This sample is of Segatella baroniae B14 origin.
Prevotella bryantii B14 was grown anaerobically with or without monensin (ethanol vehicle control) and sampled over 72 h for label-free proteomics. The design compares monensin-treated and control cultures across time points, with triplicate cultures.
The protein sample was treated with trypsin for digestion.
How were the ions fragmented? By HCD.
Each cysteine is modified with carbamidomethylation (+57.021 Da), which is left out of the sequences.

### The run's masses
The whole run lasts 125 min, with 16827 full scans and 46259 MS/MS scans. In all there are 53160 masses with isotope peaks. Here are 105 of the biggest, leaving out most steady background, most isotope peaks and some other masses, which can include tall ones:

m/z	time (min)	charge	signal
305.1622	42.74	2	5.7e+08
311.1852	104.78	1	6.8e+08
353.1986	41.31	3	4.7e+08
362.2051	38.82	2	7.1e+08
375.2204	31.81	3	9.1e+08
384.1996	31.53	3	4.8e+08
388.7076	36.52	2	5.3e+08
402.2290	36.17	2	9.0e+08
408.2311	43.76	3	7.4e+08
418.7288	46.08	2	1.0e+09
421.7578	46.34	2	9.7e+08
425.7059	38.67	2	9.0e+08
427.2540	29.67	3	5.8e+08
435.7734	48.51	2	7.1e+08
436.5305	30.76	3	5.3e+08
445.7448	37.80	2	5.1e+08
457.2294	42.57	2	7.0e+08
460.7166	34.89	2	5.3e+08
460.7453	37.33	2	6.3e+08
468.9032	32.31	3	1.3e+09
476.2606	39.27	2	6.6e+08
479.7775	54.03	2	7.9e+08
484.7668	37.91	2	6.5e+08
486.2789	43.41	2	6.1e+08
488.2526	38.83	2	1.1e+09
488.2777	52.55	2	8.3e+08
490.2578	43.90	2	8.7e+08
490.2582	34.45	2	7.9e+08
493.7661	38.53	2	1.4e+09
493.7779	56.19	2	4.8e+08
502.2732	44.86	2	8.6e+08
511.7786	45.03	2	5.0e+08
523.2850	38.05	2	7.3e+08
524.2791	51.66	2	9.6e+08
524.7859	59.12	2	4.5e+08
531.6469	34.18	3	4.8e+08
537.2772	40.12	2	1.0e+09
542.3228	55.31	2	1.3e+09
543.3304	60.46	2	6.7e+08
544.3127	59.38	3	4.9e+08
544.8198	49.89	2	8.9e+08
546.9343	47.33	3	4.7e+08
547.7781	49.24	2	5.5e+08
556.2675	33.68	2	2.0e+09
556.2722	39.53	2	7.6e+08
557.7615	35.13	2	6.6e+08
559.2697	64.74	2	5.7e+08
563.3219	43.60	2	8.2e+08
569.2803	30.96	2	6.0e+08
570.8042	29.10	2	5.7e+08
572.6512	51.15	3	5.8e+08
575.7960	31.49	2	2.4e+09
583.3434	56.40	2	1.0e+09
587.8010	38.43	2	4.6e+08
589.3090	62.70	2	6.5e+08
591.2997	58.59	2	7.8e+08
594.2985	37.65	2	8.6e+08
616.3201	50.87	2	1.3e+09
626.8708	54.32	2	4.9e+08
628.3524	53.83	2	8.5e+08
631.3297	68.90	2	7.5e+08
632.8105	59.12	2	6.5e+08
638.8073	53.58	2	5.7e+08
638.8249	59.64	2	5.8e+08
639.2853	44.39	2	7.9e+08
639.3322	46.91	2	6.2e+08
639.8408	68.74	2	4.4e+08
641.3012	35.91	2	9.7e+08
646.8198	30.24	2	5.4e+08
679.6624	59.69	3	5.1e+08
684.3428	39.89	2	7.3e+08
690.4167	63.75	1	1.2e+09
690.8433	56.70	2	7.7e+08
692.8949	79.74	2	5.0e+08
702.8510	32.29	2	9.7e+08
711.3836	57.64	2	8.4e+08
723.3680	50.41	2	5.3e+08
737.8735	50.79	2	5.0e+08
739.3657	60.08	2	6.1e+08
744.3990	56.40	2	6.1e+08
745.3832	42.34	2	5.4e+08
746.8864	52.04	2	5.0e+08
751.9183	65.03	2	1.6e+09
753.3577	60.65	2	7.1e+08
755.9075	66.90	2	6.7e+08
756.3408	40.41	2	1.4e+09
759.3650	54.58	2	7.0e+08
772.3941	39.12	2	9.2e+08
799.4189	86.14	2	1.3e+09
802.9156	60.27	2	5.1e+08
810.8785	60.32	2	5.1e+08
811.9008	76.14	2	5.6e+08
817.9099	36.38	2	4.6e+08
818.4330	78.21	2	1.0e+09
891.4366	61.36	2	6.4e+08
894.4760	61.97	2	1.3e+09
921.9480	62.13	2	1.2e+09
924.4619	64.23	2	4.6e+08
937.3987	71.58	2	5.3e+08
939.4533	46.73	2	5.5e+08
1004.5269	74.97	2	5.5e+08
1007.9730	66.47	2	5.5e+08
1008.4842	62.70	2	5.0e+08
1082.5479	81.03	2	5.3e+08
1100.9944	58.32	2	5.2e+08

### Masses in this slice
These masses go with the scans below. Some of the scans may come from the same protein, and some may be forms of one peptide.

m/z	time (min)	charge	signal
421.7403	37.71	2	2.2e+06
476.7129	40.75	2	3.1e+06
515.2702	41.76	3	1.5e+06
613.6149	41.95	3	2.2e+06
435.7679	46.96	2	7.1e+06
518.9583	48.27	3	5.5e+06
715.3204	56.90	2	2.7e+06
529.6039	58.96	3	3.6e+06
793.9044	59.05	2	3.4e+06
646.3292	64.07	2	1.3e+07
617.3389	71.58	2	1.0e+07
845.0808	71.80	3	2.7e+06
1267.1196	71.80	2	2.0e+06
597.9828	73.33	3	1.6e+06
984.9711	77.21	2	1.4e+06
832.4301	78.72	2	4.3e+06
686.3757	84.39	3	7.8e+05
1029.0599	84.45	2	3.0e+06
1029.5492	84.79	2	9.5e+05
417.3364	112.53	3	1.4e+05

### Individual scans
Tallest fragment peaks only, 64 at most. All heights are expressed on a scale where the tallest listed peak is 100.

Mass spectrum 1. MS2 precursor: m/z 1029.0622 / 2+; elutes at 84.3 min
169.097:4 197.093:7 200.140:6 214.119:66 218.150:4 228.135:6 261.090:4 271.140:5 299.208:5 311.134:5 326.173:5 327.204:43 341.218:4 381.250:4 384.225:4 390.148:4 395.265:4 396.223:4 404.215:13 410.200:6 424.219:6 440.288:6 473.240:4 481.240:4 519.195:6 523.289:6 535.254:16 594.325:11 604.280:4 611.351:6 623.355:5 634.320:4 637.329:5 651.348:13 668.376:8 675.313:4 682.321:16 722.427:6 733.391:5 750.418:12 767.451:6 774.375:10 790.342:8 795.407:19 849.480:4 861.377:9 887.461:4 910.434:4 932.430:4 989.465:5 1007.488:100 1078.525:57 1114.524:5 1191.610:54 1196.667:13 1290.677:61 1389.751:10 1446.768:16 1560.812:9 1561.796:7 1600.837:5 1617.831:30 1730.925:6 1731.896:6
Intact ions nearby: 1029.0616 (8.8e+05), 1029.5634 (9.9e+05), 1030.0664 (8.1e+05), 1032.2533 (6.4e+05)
Peak labels:
y2+ +AK: 218.15
y4+ +GE: 404.22
y5+ +M: 535.25
y6+ +F: 682.32
y7+ +L: 795.41
y8+ +D: 910.43
y9+ +P: 1007.49
y10+ +A: 1078.53
y11+ +L: 1191.61
y12+ +V: 1290.68
y13+ +V: 1389.75
y14+ +G: 1446.77
y15+ +N: 1560.81
y16+ +G: 1617.83
y17+ +I: 1730.93
b2+ +VN: 214.12
b3+ +I: 327.20
b4+ +I: 440.29
b6+ +GN: 611.35
b7+ +G: 668.38
y2-H2O+: 200.14
y12-NH3++: 637.33
b2-NH3+: 197.09
b6-NH3+: 594.33
b7-NH3+: 651.35
b8-NH3+: 750.42
b9-NH3+: 849.48
a3+: 299.21
int(AP): 169.10
int(NI): 228.14
int(NGV): 271.14
int(PDL): 326.17
int(NII): 341.22
int(VLAP): 381.25
int(PDLF): 473.24
int(PDLFM): 604.28
Peptide: VNIIGNGVVLAPDLFMGEAK, 99%
From: Adenylosuccinate synthetase (purA, D8DZ16, Segatella baroniae)

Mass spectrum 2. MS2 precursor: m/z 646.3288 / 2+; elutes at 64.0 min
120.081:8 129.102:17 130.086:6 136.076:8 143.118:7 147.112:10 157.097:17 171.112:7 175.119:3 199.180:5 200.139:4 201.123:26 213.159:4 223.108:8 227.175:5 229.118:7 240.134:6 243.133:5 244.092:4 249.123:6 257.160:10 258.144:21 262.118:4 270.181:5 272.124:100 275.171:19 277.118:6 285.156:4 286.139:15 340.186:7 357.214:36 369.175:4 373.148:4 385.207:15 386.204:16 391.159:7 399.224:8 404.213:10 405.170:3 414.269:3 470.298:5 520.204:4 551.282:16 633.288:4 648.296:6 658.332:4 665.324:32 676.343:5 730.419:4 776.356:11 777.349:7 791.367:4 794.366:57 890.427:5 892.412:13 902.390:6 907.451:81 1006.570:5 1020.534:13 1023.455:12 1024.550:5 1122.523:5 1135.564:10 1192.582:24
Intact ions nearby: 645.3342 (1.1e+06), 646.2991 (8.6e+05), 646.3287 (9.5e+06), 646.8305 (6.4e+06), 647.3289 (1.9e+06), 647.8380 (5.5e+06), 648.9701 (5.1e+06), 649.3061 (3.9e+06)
Peak labels:
y1+ +K: 147.11
y2+ +Q: 275.17
y3+ +E: 404.21
y4+ +F: 551.28
y5+ +N: 665.32
y6+ +E: 794.37
y7+ +L: 907.45
y8+ +I: 1020.53
y9+ +D: 1135.56
y10+ +G: 1192.58
b2+ +VG: 157.10
b3+ +D: 272.12
b4+ +I: 385.21
y1-NH3+: 130.09
y2-H2O+: 257.16
y2-NH3+: 258.14
y3-H2O+: 386.20
y5-NH3+: 648.30
y6-H2O+: 776.36
y7-NH3+: 890.43
a2+: 129.10
a4+: 357.21
int(IL-CO): 199.18
int(DI-CO): 201.12
int(IL): 227.18
int(DI): 229.12
int(LE): 243.13
int(EN): 244.09
int(FE-CO): 249.12
int(NF): 262.12
int(FE): 277.12
int(GDI): 286.14
int(ENF-H2O): 373.15
int(ENF): 391.16
int(GDIL): 399.22
int(ENFE): 520.20
imm. F: 120.08
Peptide: VGDILENFEQK, 99%
From: Adenylosuccinate synthetase (purA, D8DZ16, Segatella baroniae)

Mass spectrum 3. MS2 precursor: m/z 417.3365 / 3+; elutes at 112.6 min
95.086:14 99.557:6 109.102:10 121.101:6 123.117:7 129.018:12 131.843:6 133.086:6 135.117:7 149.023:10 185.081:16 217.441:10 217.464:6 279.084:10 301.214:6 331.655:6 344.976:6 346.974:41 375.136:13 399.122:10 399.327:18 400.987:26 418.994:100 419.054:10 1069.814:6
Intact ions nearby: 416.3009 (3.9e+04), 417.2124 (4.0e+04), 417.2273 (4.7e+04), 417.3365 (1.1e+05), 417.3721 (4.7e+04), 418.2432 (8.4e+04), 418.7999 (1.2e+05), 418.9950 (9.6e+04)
Peak labels: nothing assigned
Peptide: none found

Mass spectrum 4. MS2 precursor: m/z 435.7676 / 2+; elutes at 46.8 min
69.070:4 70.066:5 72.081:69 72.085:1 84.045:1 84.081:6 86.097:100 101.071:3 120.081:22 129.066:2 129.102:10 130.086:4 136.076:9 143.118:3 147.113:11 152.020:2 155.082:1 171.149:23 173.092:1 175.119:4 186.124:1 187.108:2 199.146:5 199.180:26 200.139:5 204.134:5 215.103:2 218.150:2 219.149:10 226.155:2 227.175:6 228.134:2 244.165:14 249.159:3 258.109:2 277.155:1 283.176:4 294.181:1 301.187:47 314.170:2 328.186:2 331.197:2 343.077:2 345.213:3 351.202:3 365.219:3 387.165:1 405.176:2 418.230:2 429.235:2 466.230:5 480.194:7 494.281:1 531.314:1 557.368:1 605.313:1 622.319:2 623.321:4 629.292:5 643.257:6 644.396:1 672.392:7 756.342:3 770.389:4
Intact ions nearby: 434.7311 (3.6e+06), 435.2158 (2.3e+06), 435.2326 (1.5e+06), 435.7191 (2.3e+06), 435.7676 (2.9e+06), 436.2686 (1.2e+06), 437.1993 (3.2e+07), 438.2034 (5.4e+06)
Peak labels:
y1+ +K: 147.11
y2+ +P: 244.17
y3+ +T: 345.21
y5+ +VL: 557.37
y6+ +D: 672.39
b2+ +VV: 199.15
b3+ +D: 314.17
y1-H2O+: 129.10
y1-NH3+: 130.09
y2-H2O+: 226.16
y3-NH3+: 328.19
a2+: 171.15
int(VD-CO): 187.11
int(VD): 215.10
int(DVLT): 429.24
imm. P: 70.07
imm. V: 72.08
imm. K-NH3: 84.08
imm. L/I: 86.10
Peptide: VVDVLTPK, 98%
From: Adenylosuccinate synthetase (purA, D8DZ16, Segatella baroniae)
Likely interfering peptide: NLIISPSK, 2+, precursor 436.27. Ions: b2+ 228.13, y3+ 331.20, y4+ 418.23, y5+ 531.31, y6+ 644.40

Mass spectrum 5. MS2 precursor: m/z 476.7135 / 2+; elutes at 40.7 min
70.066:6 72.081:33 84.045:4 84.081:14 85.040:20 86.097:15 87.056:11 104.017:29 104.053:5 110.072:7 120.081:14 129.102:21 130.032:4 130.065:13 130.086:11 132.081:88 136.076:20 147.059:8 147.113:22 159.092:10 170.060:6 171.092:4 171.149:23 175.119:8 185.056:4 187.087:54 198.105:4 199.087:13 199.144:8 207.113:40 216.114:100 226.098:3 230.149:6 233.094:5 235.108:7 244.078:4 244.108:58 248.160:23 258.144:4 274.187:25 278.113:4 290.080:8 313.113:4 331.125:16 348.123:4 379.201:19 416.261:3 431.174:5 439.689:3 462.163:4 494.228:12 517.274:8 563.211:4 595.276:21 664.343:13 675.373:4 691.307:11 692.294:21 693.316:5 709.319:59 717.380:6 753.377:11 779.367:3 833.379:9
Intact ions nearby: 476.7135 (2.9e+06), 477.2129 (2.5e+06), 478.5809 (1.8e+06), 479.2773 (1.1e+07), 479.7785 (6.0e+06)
Peak labels:
y1+ +K: 147.11
y2+ +T: 248.16
y3+ +M: 379.20
y4+ +D: 494.23
y5+ +T: 595.28
y6+ +N: 709.32
b2+ +GW: 244.11
y1-H2O+: 129.10
y1-NH3+: 130.09
y2-H2O+: 230.15
y6-H2O+: 691.31
y6-NH3+: 692.29
y7-NH3++: 439.69
b2-H2O+: 226.10
a2+: 216.11
int(NTD-H2O): 313.11
int(NTD): 331.13
int(TDM): 348.12
int(NTDM): 462.16
imm. K-NH3: 84.08
imm. N: 87.06
imm. M: 104.05
imm. W: 159.09
Peptide: GWNTDMTK, 99%
From: Adenylosuccinate synthetase (purA, D8DZ16, Segatella baroniae)

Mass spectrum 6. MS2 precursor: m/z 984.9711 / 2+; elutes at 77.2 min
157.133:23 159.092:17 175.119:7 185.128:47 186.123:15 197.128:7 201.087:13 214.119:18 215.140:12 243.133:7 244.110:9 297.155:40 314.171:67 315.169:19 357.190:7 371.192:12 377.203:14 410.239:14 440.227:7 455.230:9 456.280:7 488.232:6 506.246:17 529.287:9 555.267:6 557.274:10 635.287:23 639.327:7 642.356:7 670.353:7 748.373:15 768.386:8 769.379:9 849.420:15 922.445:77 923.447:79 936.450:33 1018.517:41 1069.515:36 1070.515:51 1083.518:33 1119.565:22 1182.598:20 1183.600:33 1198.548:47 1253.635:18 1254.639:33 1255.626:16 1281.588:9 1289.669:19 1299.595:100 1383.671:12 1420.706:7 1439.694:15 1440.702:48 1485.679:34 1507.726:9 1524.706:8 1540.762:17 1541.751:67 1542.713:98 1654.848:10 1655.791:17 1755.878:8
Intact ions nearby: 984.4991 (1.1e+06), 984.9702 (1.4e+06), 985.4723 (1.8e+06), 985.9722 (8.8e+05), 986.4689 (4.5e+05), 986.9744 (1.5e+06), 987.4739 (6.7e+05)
Peak labels:
y3+ +TEK: 377.20
y4+ +E: 506.25
y5+ +E: 635.29
y6+ +L: 748.37
y7+ +T: 849.42
y8+ +S: 936.45
y9+ +F: 1083.52
y10+ +D: 1198.55
y11+ +T: 1299.60
y12+ +W: 1485.68
y14+ +LG: 1655.79
b2+ +LA: 185.13
b3+ +E: 314.17
b6+ +LGW: 670.35
y4-H2O+: 488.23
y11-H2O+: 1281.59
a2+: 157.13
a6+: 642.36
int(TL-H2O): 197.13
int(AE): 201.09
int(TL): 215.14
int(EL): 243.13
int(GW): 244.11
int(LGW): 357.19
int(AELG): 371.19
imm. W: 159.09
Peptide: LAELGWTDFSTLEETEK, 99%
From: Adenylosuccinate synthetase (purA, D8DZ16, Segatella baroniae)
Likely interfering peptide: NVTITGEALFPGEYAMVR, 2+, precursor 984.50. Ions: y1+ 175.12, b2+ 214.12, b3+ 315.17, y5+ 639.33, y8+ 922.45, y9+ 1069.52, y10+ 1182.60, y11+ 1253.64, y13+ 1439.69

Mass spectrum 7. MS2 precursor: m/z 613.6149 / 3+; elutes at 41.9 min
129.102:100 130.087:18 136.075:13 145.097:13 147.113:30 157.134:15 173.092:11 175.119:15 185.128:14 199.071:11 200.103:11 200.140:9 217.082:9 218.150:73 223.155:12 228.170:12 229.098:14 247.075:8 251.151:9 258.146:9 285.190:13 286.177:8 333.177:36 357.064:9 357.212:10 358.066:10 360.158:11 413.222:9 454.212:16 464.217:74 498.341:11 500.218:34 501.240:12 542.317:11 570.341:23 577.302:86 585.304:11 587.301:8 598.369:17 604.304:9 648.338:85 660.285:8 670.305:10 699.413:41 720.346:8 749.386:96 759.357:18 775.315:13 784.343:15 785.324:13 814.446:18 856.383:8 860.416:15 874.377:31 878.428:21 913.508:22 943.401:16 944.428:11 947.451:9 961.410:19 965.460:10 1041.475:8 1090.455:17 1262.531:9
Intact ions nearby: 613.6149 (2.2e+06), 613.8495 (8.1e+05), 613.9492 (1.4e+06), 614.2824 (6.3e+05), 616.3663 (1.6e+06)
Peak labels:
y1+ +K: 147.11
y2+ +A: 218.15
y3+ +D: 333.18
y4+ +M: 464.22
y5+ +I: 577.30
y6+ +A: 648.34
y7+ +T: 749.39
y8+ +E: 878.43
y9+ +S: 965.46
b2+ +VK: 228.17
b3+ +E: 357.21
b5+ +ET: 587.30
b7+ +GD: 759.36
b8+ +D: 874.38
b9+ +S: 961.41
b10+ +E: 1090.46
b12+ +TA: 1262.53
y1-H2O+: 129.10
y1-NH3+: 130.09
y2-H2O+: 200.14
y8-H2O+: 860.42
y9-H2O+: 947.45
b9-H2O+: 943.40
int(TA-CO): 145.10
int(AI-CO): 157.13
int(TA): 173.09
int(AI): 185.13
int(SE-H2O): 199.07
int(SE): 217.08
int(MD): 247.08
int(KE): 258.15
int(TAI): 286.18
int(IMD): 360.16
Peptide: VKEETGDDSETAIMDAK, 99%
From: Ferrous iron transport protein B (feoB, D8DT71, Segatella baroniae)
Likely interfering peptide: AAGIVDPAKVER, 2+, precursor 613.35. Ions: y1+ 175.12, b3+ 200.10, y6+ 699.41, y7+ 814.45, y8+ 913.51

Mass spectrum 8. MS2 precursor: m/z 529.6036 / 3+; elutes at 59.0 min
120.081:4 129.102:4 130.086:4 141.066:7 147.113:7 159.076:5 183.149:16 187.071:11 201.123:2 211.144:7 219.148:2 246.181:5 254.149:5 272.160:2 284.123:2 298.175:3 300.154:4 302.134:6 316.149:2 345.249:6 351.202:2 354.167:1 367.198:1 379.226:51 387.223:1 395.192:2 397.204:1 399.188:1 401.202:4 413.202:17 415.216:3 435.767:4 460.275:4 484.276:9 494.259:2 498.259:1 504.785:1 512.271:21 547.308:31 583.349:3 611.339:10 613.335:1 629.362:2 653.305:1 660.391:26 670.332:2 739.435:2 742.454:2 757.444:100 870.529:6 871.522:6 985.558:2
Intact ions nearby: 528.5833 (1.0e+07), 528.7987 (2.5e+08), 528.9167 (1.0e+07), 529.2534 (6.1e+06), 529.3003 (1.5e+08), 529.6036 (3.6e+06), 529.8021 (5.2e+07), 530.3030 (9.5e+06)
Peak labels:
y5+: 629.36
y6+ +I: 742.45
y8++ +HE: 504.79
y11++ +DSE: 670.33
a2+: 219.15
imm. F: 120.08
Peptide: FVDSEHEINNILR selected as M+1, 60%
From: Adenylosuccinate synthetase (purA, D8DZ16, Segatella baroniae), if the peptide is right

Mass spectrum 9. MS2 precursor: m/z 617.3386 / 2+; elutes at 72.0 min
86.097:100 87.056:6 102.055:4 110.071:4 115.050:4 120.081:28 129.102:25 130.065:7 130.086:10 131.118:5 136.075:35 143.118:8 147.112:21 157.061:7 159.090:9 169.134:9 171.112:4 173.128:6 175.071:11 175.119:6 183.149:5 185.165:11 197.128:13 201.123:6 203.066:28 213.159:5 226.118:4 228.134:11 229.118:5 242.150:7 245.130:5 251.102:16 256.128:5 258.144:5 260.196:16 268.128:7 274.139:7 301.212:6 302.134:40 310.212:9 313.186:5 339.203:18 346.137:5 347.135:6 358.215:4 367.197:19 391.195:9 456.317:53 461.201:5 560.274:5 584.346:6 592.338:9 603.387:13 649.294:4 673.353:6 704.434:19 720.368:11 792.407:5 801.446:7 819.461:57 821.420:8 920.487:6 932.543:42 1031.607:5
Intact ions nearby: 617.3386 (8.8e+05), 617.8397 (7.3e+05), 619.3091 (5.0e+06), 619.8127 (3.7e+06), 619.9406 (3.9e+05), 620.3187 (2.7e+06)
Peak labels:
y1+ +K: 147.11
y2+ +I: 260.20
y4+ +PV: 456.32
y5+ +F: 603.39
y6+ +T: 704.43
y7+ +D: 819.46
y8+ +L: 932.54
y9+ +V: 1031.61
b2+ +SD: 203.07
b3+ +V: 302.13
y1-H2O+: 129.10
y1-NH3+: 130.09
y7-H2O+: 801.45
a2+: 175.07
a3+: 274.14
int(PV-CO): 169.13
int(VL-CO): 185.17
int(PV): 197.13
int(LD-CO): 201.12
int(VL): 213.16
int(LD): 229.12
int(PVI): 310.21
int(DTFP): 461.20
imm. L/I: 86.10
imm. F: 120.08
Peptide: SDVLDTFPVIK, 99%
From: Adenylosuccinate synthetase (purA, D8DZ16, Segatella baroniae)

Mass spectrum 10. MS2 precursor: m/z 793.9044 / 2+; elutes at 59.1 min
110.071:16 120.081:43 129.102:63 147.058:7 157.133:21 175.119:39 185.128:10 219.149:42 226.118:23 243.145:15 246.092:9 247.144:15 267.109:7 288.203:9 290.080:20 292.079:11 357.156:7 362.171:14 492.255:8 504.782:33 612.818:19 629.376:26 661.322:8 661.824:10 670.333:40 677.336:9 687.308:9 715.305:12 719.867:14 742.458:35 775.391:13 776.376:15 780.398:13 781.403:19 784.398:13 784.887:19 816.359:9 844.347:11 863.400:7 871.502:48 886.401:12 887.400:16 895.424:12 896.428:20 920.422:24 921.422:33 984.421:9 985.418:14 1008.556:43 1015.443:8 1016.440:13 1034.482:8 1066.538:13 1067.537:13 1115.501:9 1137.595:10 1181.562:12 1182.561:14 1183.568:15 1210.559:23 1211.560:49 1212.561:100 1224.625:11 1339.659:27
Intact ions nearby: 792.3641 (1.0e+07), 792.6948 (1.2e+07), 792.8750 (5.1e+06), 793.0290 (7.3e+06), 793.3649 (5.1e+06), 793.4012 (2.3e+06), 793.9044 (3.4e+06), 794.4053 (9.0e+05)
Peak labels:
y1+ +R: 175.12
y2+ +L: 288.20
y5+ +NNI: 629.38
y6+ +I: 742.46
y7+ +E: 871.50
y8+ +H: 1008.56
y8++: 504.78
y9+ +E: 1137.60
y10+ +S: 1224.63
y10++: 612.82
y11+ +D: 1339.66
y11++: 670.33
y12++ +V: 719.87
b2+ +FV: 247.14
b3+ +D: 362.17
b6+ +SEH: 715.31
b7+ +E: 844.35
y11-H2O++: 661.32
y11-NH3++: 661.82
a2+: 219.15
a6+: 687.31
precursor-H2O++: 784.40
precursor-NH3++: 784.89
int(EH): 267.11
imm. H: 110.07
imm. F: 120.08
Peptide: FVDSEHEINNILR selected as M+1, 99%
From: Adenylosuccinate synthetase (purA, D8DZ16, Segatella baroniae)

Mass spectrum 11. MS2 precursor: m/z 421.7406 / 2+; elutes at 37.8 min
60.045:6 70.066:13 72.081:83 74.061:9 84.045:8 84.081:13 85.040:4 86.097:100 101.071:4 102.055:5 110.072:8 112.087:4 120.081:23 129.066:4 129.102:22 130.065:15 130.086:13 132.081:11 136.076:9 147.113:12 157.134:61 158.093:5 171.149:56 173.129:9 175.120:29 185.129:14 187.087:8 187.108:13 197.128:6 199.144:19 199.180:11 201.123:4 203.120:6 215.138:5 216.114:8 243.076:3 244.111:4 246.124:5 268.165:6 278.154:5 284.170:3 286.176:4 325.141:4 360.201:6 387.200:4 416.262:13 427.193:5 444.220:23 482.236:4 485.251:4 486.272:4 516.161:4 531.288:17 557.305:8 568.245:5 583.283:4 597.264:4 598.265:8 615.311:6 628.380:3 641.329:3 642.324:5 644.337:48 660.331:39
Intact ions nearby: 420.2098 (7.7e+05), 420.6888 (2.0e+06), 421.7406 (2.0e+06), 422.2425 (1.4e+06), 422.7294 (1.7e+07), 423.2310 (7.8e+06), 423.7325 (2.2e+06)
Peak labels:
y1+ +R: 175.12
y3+ +PD: 387.20
y4+ +G: 444.22
y5+ +I: 557.31
y6+ +S: 644.34
b2+ +VV: 199.14
b3+ +S: 286.18
y1-NH3+: 158.09
y4-NH3+: 427.19
b3-H2O+: 268.17
a2+: 171.15
int(SI-CO): 173.13
int(VS): 187.11
int(SI): 201.12
imm. S: 60.05
imm. P: 70.07
imm. V: 72.08
imm. L/I: 86.10
imm. R-NH3: 112.09
Peptide: VVSIGPDR, 99%
From: Adenylosuccinate synthetase (purA, D8DZ16, Segatella baroniae)

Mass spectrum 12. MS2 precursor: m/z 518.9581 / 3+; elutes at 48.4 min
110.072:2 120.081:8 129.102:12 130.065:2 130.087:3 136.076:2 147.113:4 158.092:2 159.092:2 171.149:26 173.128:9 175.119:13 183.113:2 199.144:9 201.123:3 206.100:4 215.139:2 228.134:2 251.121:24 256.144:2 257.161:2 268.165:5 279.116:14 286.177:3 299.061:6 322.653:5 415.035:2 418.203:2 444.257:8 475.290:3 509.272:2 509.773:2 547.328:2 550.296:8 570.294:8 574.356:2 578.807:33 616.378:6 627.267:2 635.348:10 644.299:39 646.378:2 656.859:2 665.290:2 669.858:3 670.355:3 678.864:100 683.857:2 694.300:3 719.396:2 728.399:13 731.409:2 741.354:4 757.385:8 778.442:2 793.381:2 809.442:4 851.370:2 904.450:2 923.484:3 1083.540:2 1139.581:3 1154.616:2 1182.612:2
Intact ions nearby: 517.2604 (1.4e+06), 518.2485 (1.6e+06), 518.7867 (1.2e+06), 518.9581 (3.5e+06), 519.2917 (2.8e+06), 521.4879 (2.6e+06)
Against scan 11, the neutral mass is about 712.39 Da heavier. The peaks in common include that scan's b2+, b3+ and y1+.
Peak labels:
y1+ +R: 175.12
y5+: 616.38
y6+ +D: 731.41
y7++ +R: 444.26
y9++ +PD: 550.30
y10++ +G: 578.81
y11++ +I: 635.35
y12++ +S: 678.86
y13++ +V: 728.40
b2+ +VV: 199.14
b3+ +S: 286.18
y1-NH3+: 158.09
y2-NH3+: 257.16
y10-NH3+: 1139.58
y10-NH3++: 570.29
y12-H2O++: 669.86
y12-NH3++: 670.36
y13-H2O++: 719.40
b3-H2O+: 268.17
a2+: 171.15
int(SI-CO): 173.13
int(SI-H2O): 183.11
int(SI): 201.12
int(TI): 215.14
Peptide: VVSIGPDRDQTIVR, 99%
From: Adenylosuccinate synthetase (purA, D8DZ16, Segatella baroniae)
Likely interfering peptide: MFIPENER, 2+, precursor 518.25. Ions: b2+ 279.12, y3+ 418.20, y5+ 644.30, y6+ 757.39, y7+ 904.45

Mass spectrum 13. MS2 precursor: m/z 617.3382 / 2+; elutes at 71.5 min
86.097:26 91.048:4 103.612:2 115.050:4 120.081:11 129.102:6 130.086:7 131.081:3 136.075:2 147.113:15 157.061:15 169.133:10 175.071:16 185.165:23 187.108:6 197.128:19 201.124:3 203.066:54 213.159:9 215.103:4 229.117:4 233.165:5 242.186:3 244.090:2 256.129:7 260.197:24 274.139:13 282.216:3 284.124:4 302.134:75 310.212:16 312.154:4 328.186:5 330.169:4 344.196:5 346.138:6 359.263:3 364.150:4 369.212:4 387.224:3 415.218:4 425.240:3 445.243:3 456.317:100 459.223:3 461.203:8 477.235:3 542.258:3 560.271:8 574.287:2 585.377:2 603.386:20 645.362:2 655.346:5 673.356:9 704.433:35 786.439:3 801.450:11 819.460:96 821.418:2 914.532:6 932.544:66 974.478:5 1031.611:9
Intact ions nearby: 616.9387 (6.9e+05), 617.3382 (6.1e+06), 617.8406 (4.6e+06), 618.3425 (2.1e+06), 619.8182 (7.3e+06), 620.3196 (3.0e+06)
The same precursor as scan 9 and at about the same time. The peaks in common include scan 9's y1+, y2+, y4+, y5+, y6+, y7+, y8+ and y9+.
Peak labels:
y1+ +K: 147.11
y2+ +I: 260.20
y3+ +V: 359.26
y4+ +P: 456.32
y5+ +F: 603.39
y6+ +T: 704.43
y7+ +D: 819.46
y8+ +L: 932.54
y9+ +V: 1031.61
b2+ +SD: 203.07
b3+ +V: 302.13
b4+ +L: 415.22
b9+: 974.48
y1-H2O+: 129.10
y1-NH3+: 130.09
y2-H2O+: 242.19
y7-H2O+: 801.45
y8-H2O+: 914.53
b3-H2O+: 284.12
a2+: 175.07
a3+: 274.14
a4+: 387.22
int(PV-CO): 169.13
int(VL-CO): 185.17
int(DV-CO): 187.11
int(PV): 197.13
int(LD-CO): 201.12
int(VL): 213.16
int(DV): 215.10
int(LD): 229.12
int(PVI): 310.21
int(DVL): 328.19
int(FPV): 344.20
int(DTF-H2O): 346.14
int(DTF): 364.15
int(TFPV): 445.24
int(DTFP): 461.20
int(LDTF): 477.24
imm. L/I: 86.10
imm. F: 120.08
Peptide: SDVLDTFPVIK, 99%
From: Adenylosuccinate synthetase (purA, D8DZ16, Segatella baroniae)

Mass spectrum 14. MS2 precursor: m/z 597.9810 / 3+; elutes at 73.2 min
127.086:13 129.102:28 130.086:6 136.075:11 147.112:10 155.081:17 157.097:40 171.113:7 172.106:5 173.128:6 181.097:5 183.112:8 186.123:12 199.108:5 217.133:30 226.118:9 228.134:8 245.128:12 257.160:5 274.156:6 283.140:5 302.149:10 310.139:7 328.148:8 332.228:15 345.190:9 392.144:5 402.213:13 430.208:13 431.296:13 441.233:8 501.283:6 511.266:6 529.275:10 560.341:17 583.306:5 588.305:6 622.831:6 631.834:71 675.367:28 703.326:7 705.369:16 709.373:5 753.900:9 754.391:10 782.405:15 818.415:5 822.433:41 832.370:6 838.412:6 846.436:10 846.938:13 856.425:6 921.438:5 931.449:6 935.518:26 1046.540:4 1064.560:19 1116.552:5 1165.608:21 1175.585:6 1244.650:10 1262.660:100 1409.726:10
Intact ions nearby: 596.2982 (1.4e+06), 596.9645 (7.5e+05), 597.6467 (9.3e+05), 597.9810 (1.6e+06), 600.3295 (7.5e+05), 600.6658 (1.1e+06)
Peak labels:
y1+ +K: 147.11
y3+ +GK: 332.23
y4+ +V: 431.30
y5+ +E: 560.34
y6+ +D: 675.37
y7+ +F: 822.43
y8+ +L: 935.52
y9+ +E: 1064.56
y10+ +T: 1165.61
y10++: 583.31
y11+ +P: 1262.66
y11++: 631.83
y12+ +F: 1409.73
y12++: 705.37
y13++ +P: 753.90
y14++ +G: 782.41
y16++ +GA: 846.44
b2+ +VG: 157.10
b3+ +A: 228.13
b6+ +GPF: 529.28
b9+ +PTE: 856.43
y1-NH3+: 130.09
y9-H2O+: 1046.54
y11-H2O+: 1244.65
y11-H2O++: 622.83
b6-H2O+: 511.27
b9-H2O+: 838.41
a2+: 129.10
a6+: 501.28
int(GP-CO): 127.09
int(GP): 155.08
int(PT-CO): 171.11
int(PT-H2O): 181.10
int(GK): 186.12
int(PT): 199.11
int(PF-CO): 217.13
int(AGP): 226.12
int(PF): 245.13
int(GAGP): 283.14
int(GPF): 302.15
int(PTE-H2O): 310.14
int(PTE): 328.15
int(FDE): 392.14
int(PTEL): 441.23
int(PTELF): 588.31
int(PTELFD): 703.33
y16++ isotope: 846.94
Peptide: VGAGPFPTELFDEVGKK selected as M+1, 99%
From: Adenylosuccinate synthetase (purA, D8DZ16, Segatella baroniae)

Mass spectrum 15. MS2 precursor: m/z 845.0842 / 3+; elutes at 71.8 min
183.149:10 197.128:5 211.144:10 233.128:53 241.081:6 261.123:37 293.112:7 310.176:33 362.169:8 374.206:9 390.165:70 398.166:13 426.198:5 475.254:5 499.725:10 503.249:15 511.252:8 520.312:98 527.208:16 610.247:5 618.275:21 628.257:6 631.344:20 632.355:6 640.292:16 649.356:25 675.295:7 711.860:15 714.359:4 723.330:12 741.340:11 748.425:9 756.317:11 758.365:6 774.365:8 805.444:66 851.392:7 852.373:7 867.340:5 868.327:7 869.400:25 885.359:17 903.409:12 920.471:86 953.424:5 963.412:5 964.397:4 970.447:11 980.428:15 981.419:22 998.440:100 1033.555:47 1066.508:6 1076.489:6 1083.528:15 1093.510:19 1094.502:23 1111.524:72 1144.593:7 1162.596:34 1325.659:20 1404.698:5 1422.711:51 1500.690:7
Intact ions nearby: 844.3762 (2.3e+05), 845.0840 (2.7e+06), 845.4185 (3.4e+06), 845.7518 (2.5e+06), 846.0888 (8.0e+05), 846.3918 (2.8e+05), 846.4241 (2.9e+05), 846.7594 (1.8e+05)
Peak labels:
y2+ +YK: 310.18
y4+ +PI: 520.31
y5+ +E: 649.36
y6+ +V: 748.43
y7+ +G: 805.44
y8+ +D: 920.47
y9+ +I: 1033.56
y10+ +E: 1162.60
y11+ +Y: 1325.66
y12+ +P: 1422.71
y12++: 711.86
b2+ +LP: 211.14
b5+ +NGE: 511.25
b6+ +E: 640.29
b7+ +T: 741.34
b8+ +Q: 869.40
b9+ +E: 998.44
b10+ +L: 1111.52
b13+ +PYE: 1500.69
y5-H2O+: 631.34
y10-H2O+: 1144.59
y12-H2O+: 1404.70
b7-H2O+: 723.33
b8-H2O+: 851.39
b8-NH3+: 852.37
b9-H2O+: 980.43
b9-NH3+: 981.42
b10-H2O+: 1093.51
b10-NH3+: 1094.50
a2+: 183.15
a9+: 970.45
a10+: 1083.53
int(PY-CO): 233.13
int(PY): 261.12
int(YE): 293.11
int(LPY): 374.21
int(PYE): 390.17
int(PNGE): 398.17
int(ELPY): 503.25
int(PNGEE): 527.21
int(PYEID): 618.28
int(PNGEET): 628.26
int(PYEIDG): 675.30
Peptide: LPNGEETQELPYEIDGVEPIYK, 99%
From: Adenylosuccinate synthetase (purA, D8DZ16, Segatella baroniae)

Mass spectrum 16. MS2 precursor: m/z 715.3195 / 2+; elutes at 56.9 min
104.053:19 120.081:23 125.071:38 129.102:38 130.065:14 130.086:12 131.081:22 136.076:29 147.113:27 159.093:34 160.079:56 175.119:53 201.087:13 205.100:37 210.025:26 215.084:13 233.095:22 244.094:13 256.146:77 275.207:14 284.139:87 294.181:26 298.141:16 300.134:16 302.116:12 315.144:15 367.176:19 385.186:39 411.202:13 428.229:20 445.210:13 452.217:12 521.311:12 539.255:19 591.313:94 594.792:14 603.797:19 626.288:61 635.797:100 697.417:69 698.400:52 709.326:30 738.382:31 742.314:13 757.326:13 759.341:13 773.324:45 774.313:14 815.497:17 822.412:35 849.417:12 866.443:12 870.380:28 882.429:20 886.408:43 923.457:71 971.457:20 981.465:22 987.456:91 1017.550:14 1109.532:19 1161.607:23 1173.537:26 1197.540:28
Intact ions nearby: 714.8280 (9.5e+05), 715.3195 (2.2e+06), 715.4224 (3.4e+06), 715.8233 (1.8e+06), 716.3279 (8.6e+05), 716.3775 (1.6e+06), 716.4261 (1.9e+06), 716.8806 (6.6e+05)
Peak labels:
y1+ +K: 147.11
y2+ +F: 294.18
y5+ +PAE: 591.31
y6+ +F: 738.38
y7+ +Q: 866.44
y8+ +D: 981.47
y10+ +SE: 1197.54
b2+ +MT: 233.10
y1-H2O+: 129.10
y1-NH3+: 130.09
y7-NH3+: 849.42
b2-H2O+: 215.08
b3-H2O+: 302.12
a2+: 205.10
int(PAE): 298.14
int(FPAE): 445.21
imm. M: 104.05
imm. F: 120.08
Peptide: MTSEDQFPAEFK, 99%
From: Adenylosuccinate synthetase (purA, D8DZ16, Segatella baroniae)
Likely interfering peptide: SAPWTLM[+15.9949]SSYNR, 2+, precursor 714.83. Ions: y1+ 175.12, y4+ 539.26, y5+ 626.29, y6+ 773.32, y7+ 886.41, y8+ 987.46, y9+ 1173.54

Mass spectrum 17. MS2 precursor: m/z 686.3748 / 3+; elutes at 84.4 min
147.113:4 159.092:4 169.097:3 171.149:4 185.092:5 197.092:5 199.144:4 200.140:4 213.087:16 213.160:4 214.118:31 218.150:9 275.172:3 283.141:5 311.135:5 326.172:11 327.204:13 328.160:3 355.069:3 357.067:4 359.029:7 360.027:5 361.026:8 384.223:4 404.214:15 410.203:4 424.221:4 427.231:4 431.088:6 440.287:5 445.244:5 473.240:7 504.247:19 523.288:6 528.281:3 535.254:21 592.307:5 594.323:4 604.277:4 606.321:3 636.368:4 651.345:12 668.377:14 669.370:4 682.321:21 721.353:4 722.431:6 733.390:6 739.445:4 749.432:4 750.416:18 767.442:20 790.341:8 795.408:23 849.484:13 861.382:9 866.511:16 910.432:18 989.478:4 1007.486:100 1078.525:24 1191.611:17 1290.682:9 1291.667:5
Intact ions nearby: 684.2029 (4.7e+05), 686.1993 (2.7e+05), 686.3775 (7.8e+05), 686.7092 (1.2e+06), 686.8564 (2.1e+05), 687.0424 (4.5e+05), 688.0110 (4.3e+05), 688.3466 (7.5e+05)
The same neutral mass as scan 1, at another charge and at about the same time. Shared peaks include scan 1's y5+, y6+, y7+, y8+, y9+, y10+, y11+ and y12+.
Peak labels:
y1+ +K: 147.11
y2+ +A: 218.15
y4+ +GE: 404.21
y5+ +M: 535.25
y6+ +F: 682.32
y7+ +L: 795.41
y8+ +D: 910.43
y9+ +P: 1007.49
y9++: 504.25
y10+ +A: 1078.53
y11+ +L: 1191.61
y12+ +V: 1290.68
b2+ +VN: 214.12
b3+ +I: 327.20
b4+ +I: 440.29
b7+ +GNG: 668.38
b8+ +V: 767.44
b9+ +V: 866.51
y2-H2O+: 200.14
y9-H2O+: 989.48
b2-NH3+: 197.09
b6-NH3+: 594.32
b7-NH3+: 651.35
b8-H2O+: 749.43
b8-NH3+: 750.42
b9-NH3+: 849.48
a8+: 739.45
int(AP): 169.10
int(VV-CO): 171.15
int(PD-CO): 185.09
int(VV): 199.14
int(PD): 213.09
int(VL): 213.16
int(PDL): 326.17
int(GNGV): 328.16
int(PDLF): 473.24
int(PDLFM): 604.28
Peptide: VNIIGNGVVLAPDLFMGEAK, 99%
From: Adenylosuccinate synthetase (purA, D8DZ16, Segatella baroniae)

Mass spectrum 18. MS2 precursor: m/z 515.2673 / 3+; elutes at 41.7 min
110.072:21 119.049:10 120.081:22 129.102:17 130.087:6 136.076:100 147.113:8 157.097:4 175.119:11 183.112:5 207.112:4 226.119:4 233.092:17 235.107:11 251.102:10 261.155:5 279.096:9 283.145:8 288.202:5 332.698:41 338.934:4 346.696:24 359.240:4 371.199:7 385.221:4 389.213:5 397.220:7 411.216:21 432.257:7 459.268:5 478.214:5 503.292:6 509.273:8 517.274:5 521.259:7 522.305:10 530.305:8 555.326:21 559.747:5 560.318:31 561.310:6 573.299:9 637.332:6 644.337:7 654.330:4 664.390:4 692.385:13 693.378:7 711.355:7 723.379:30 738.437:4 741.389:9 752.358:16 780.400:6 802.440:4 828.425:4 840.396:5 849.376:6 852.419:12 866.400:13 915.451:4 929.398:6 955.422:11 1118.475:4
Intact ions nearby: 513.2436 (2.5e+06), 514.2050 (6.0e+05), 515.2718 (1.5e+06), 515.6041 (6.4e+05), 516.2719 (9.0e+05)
Peak labels:
y1+ +R: 175.12
y4+ +VTG: 432.26
y5+ +A: 503.29
y6+ +G: 560.32
y7+ +Y: 723.38
y8+ +E: 852.42
b3+ +IRD: 385.22
b5+ +LG: 555.33
b6+ +H: 692.39
b6++: 346.70
b7++ +E: 411.22
b9++ +YG: 521.26
a6+: 664.39
precursor-H2O+++: 509.27
imm. H: 110.07
imm. Y: 136.08
Peptide: IRDLGHEYGAVTGR, 90%
From: Adenylosuccinate synthetase (purA, D8DZ16, Segatella baroniae)
Likely interfering peptide: YNDDYALR, 2+, precursor 515.24. Ions: y2+ 288.20, y3+ 359.24, y4+ 522.31, y5+ 637.33, y6+ 752.36, y7+ 866.40

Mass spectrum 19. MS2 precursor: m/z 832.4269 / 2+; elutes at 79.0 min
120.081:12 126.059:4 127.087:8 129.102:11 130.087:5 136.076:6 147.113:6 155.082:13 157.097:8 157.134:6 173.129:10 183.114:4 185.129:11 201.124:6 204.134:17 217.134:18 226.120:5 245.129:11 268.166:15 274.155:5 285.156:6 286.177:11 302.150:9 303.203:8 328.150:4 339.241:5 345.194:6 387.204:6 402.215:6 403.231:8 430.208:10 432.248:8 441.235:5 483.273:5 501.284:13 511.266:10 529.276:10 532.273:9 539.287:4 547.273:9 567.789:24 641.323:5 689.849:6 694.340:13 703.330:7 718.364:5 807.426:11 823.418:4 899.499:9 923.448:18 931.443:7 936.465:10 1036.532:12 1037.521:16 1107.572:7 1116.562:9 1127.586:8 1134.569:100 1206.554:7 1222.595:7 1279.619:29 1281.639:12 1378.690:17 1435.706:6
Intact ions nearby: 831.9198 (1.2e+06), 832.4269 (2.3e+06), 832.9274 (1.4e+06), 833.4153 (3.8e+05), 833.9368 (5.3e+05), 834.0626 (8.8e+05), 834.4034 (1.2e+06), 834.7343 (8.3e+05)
Peak labels:
y1+ +K: 147.11
y2+ +G: 204.13
y3+ +V: 303.20
y4+ +E: 432.25
y5+ +D: 547.27
y6+ +F: 694.34
y7+ +L: 807.43
y8+ +E: 936.47
y9+ +T: 1037.52
y10+ +P: 1134.57
y10++: 567.79
y11+ +F: 1281.64
y11++: 641.32
y12+ +P: 1378.69
y12++: 689.85
y13+ +G: 1435.71
y13++: 718.36
b2+ +VG: 157.10
b4+ +AG: 285.16
b6+ +PF: 529.28
y1-NH3+: 130.09
y3-NH3+: 286.18
b6-H2O+: 511.27
a2+: 129.10
a6+: 501.28
precursor-NH3++: 823.42
int(GP-CO): 127.09
int(GP): 155.08
int(PF-CO): 217.13
int(AGP): 226.12
int(PF): 245.13
int(GPF): 302.15
int(PTE): 328.15
int(PTEL): 441.24
int(PTELFD): 703.33
imm. F: 120.08
Peptide: VGAGPFPTELFDEVGK selected as M+1, 99%
From: Adenylosuccinate synthetase (purA, D8DZ16, Segatella baroniae)

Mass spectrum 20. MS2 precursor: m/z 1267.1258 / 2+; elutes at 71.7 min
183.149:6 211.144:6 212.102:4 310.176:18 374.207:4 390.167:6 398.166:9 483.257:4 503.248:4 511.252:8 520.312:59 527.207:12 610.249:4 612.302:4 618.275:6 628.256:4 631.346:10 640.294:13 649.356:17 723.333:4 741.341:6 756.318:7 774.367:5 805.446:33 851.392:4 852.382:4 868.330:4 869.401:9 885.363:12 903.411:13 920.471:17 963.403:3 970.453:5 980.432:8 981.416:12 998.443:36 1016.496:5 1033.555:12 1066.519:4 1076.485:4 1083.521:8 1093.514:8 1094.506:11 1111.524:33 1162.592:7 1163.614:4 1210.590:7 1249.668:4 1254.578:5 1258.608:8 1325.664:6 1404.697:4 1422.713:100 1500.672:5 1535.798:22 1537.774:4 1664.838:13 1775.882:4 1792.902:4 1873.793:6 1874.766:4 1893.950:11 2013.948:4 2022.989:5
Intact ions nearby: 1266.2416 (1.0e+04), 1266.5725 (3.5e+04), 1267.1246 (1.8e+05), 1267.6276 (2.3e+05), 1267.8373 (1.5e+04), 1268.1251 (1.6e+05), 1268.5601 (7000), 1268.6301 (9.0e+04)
The same neutral mass as scan 15, in a different charge state and at about the same time. The peaks in common include scan 15's y4+, y5+, y7+, y8+, y9+, y10+, y11+ and y12+.
Peak labels:
y2+ +YK: 310.18
y4+ +PI: 520.31
y5+ +E: 649.36
y7+ +GV: 805.45
y8+ +D: 920.47
y9+ +I: 1033.56
y10+ +E: 1162.59
y11+ +Y: 1325.66
y12+ +P: 1422.71
y13+ +L: 1535.80
y14+ +E: 1664.84
y15+ +Q: 1792.90
y16+ +T: 1893.95
y17+ +E: 2022.99
b2+ +LP: 211.14
b5+ +NGE: 511.25
b6+ +E: 640.29
b7+ +T: 741.34
b8+ +Q: 869.40
b9+ +E: 998.44
b10+ +L: 1111.52
b13+ +PYE: 1500.67
y5-H2O+: 631.35
y12-H2O+: 1404.70
y15-NH3+: 1775.88
b7-H2O+: 723.33
b8-H2O+: 851.39
b9-H2O+: 980.43
b9-NH3+: 981.42
b10-H2O+: 1093.51
b10-NH3+: 1094.51
a2+: 183.15
a5+: 483.26
a6+: 612.30
a9+: 970.45
precursor-NH3++: 1258.61
int(PN): 212.10
int(LPY): 374.21
int(PYE): 390.17
int(PNGE): 398.17
int(ELPY): 503.25
int(PNGEE): 527.21
int(PYEID): 618.28
int(PNGEET): 628.26
Peptide: LPNGEETQELPYEIDGVEPIYK, 99%
From: Adenylosuccinate synthetase (purA, D8DZ16, Segatella baroniae)

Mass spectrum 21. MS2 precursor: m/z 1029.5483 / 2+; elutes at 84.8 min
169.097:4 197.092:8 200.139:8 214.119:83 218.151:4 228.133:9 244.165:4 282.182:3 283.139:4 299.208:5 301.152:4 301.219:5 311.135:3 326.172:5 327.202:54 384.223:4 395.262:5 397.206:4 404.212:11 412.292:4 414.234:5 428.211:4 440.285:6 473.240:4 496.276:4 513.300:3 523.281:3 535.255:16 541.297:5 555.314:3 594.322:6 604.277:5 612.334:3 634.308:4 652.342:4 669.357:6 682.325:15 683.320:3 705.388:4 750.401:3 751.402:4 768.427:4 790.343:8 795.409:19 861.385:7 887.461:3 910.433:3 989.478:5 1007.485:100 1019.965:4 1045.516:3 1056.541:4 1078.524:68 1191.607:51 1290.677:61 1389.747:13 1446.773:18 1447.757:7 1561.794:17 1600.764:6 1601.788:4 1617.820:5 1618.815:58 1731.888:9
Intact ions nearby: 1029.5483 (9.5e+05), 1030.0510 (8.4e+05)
Against scan 1, the neutral mass is about 0.97 Da heavier. The peaks in common include scan 1's y7+, y8+, y9+, y10+, y11+, y12+, y13+ and y14+. Shifted by that mass: that scan's b6+ to 612.33, b7+ to 669.36, y15+ to 1561.79, y16+ to 1618.82, y17+ to 1731.89.
Peak labels:
y2+ +AK: 218.15
y4+ +GE: 404.21
y5+ +M: 535.26
y6+ +F: 682.33
y7+ +L: 795.41
y8+ +D: 910.43
y9+ +P: 1007.49
y10+ +A: 1078.52
y11+ +L: 1191.61
y12+ +V: 1290.68
y13+ +V: 1389.75
y14+ +G: 1446.77
y15+ +N[+0.9840]: 1561.79
y16+ +G: 1618.82
y17+ +I: 1731.89
b2+ +VN: 214.12
b3+ +I: 327.20
b4+ +I: 440.29
b6+ +GN[+0.9840]: 612.33
b7+ +G: 669.36
b8+ +V: 768.43
y2-H2O+: 200.14
y9-H2O+: 989.48
y16-NH3+: 1601.79
b2-NH3+: 197.09
b6-H2O+: 594.32
b8-NH3+: 751.40
a3+: 299.21
a4+: 412.29
int(AP): 169.10
int(NI): 228.13
int(LAP): 282.18
int(PDL): 326.17
int(LAPD): 397.21
int(PDLF): 473.24
int(PDLFM): 604.28
Peptide: VNIIGN[+0.9840]GVVLAPDLFMGEAK, 99%
From: Adenylosuccinate synthetase (purA, D8DZ16, Segatella baroniae)

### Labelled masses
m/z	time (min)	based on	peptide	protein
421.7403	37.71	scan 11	VVSIGPDR	purA
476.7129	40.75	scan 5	GWNTDMTK	purA
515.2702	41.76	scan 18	IRDLGHEYGAVTGR	purA
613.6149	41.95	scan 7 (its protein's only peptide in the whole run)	VKEETGDDSETAIMDAK	feoB (rests on one peptide)
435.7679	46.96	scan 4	VVDVLTPK	purA
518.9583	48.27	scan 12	VVSIGPDRDQTIVR	purA
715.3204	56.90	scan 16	MTSEDQFPAEFK	purA
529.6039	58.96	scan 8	FVDSEHEINNILR selected as M+1 (uncertain)	purA, if the peptide is right
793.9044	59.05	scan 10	FVDSEHEINNILR selected as M+1	purA
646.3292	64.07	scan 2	VGDILENFEQK	purA
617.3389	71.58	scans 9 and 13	SDVLDTFPVIK	purA
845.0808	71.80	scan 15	LPNGEETQELPYEIDGVEPIYK	purA
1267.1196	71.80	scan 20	LPNGEETQELPYEIDGVEPIYK	purA
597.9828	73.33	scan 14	VGAGPFPTELFDEVGKK selected as M+1	purA
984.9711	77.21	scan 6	LAELGWTDFSTLEETEK	purA
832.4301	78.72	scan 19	VGAGPFPTELFDEVGK selected as M+1	purA
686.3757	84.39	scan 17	VNIIGNGVVLAPDLFMGEAK	purA
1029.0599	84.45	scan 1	VNIIGNGVVLAPDLFMGEAK	purA
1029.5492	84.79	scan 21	VNIIGN[+0.9840]GVVLAPDLFMGEAK	purA
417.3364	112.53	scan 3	no label	-

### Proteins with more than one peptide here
- Scans 1, 2, 4, 5, 6, 9, 10, 11, 12, 13, 14, 15, 16, 17, 18, 19, 20 and 21: 14 peptides of Adenylosuccinate synthetase (purA, D8DZ16, Segatella baroniae). These scans cover residues 22-29, 68-87, 151-161, 173-189, 203-215, 275-305, 334-344, 351-372, 376-395 and 411-424 of its 425 residues. Scan 8 may belong here too.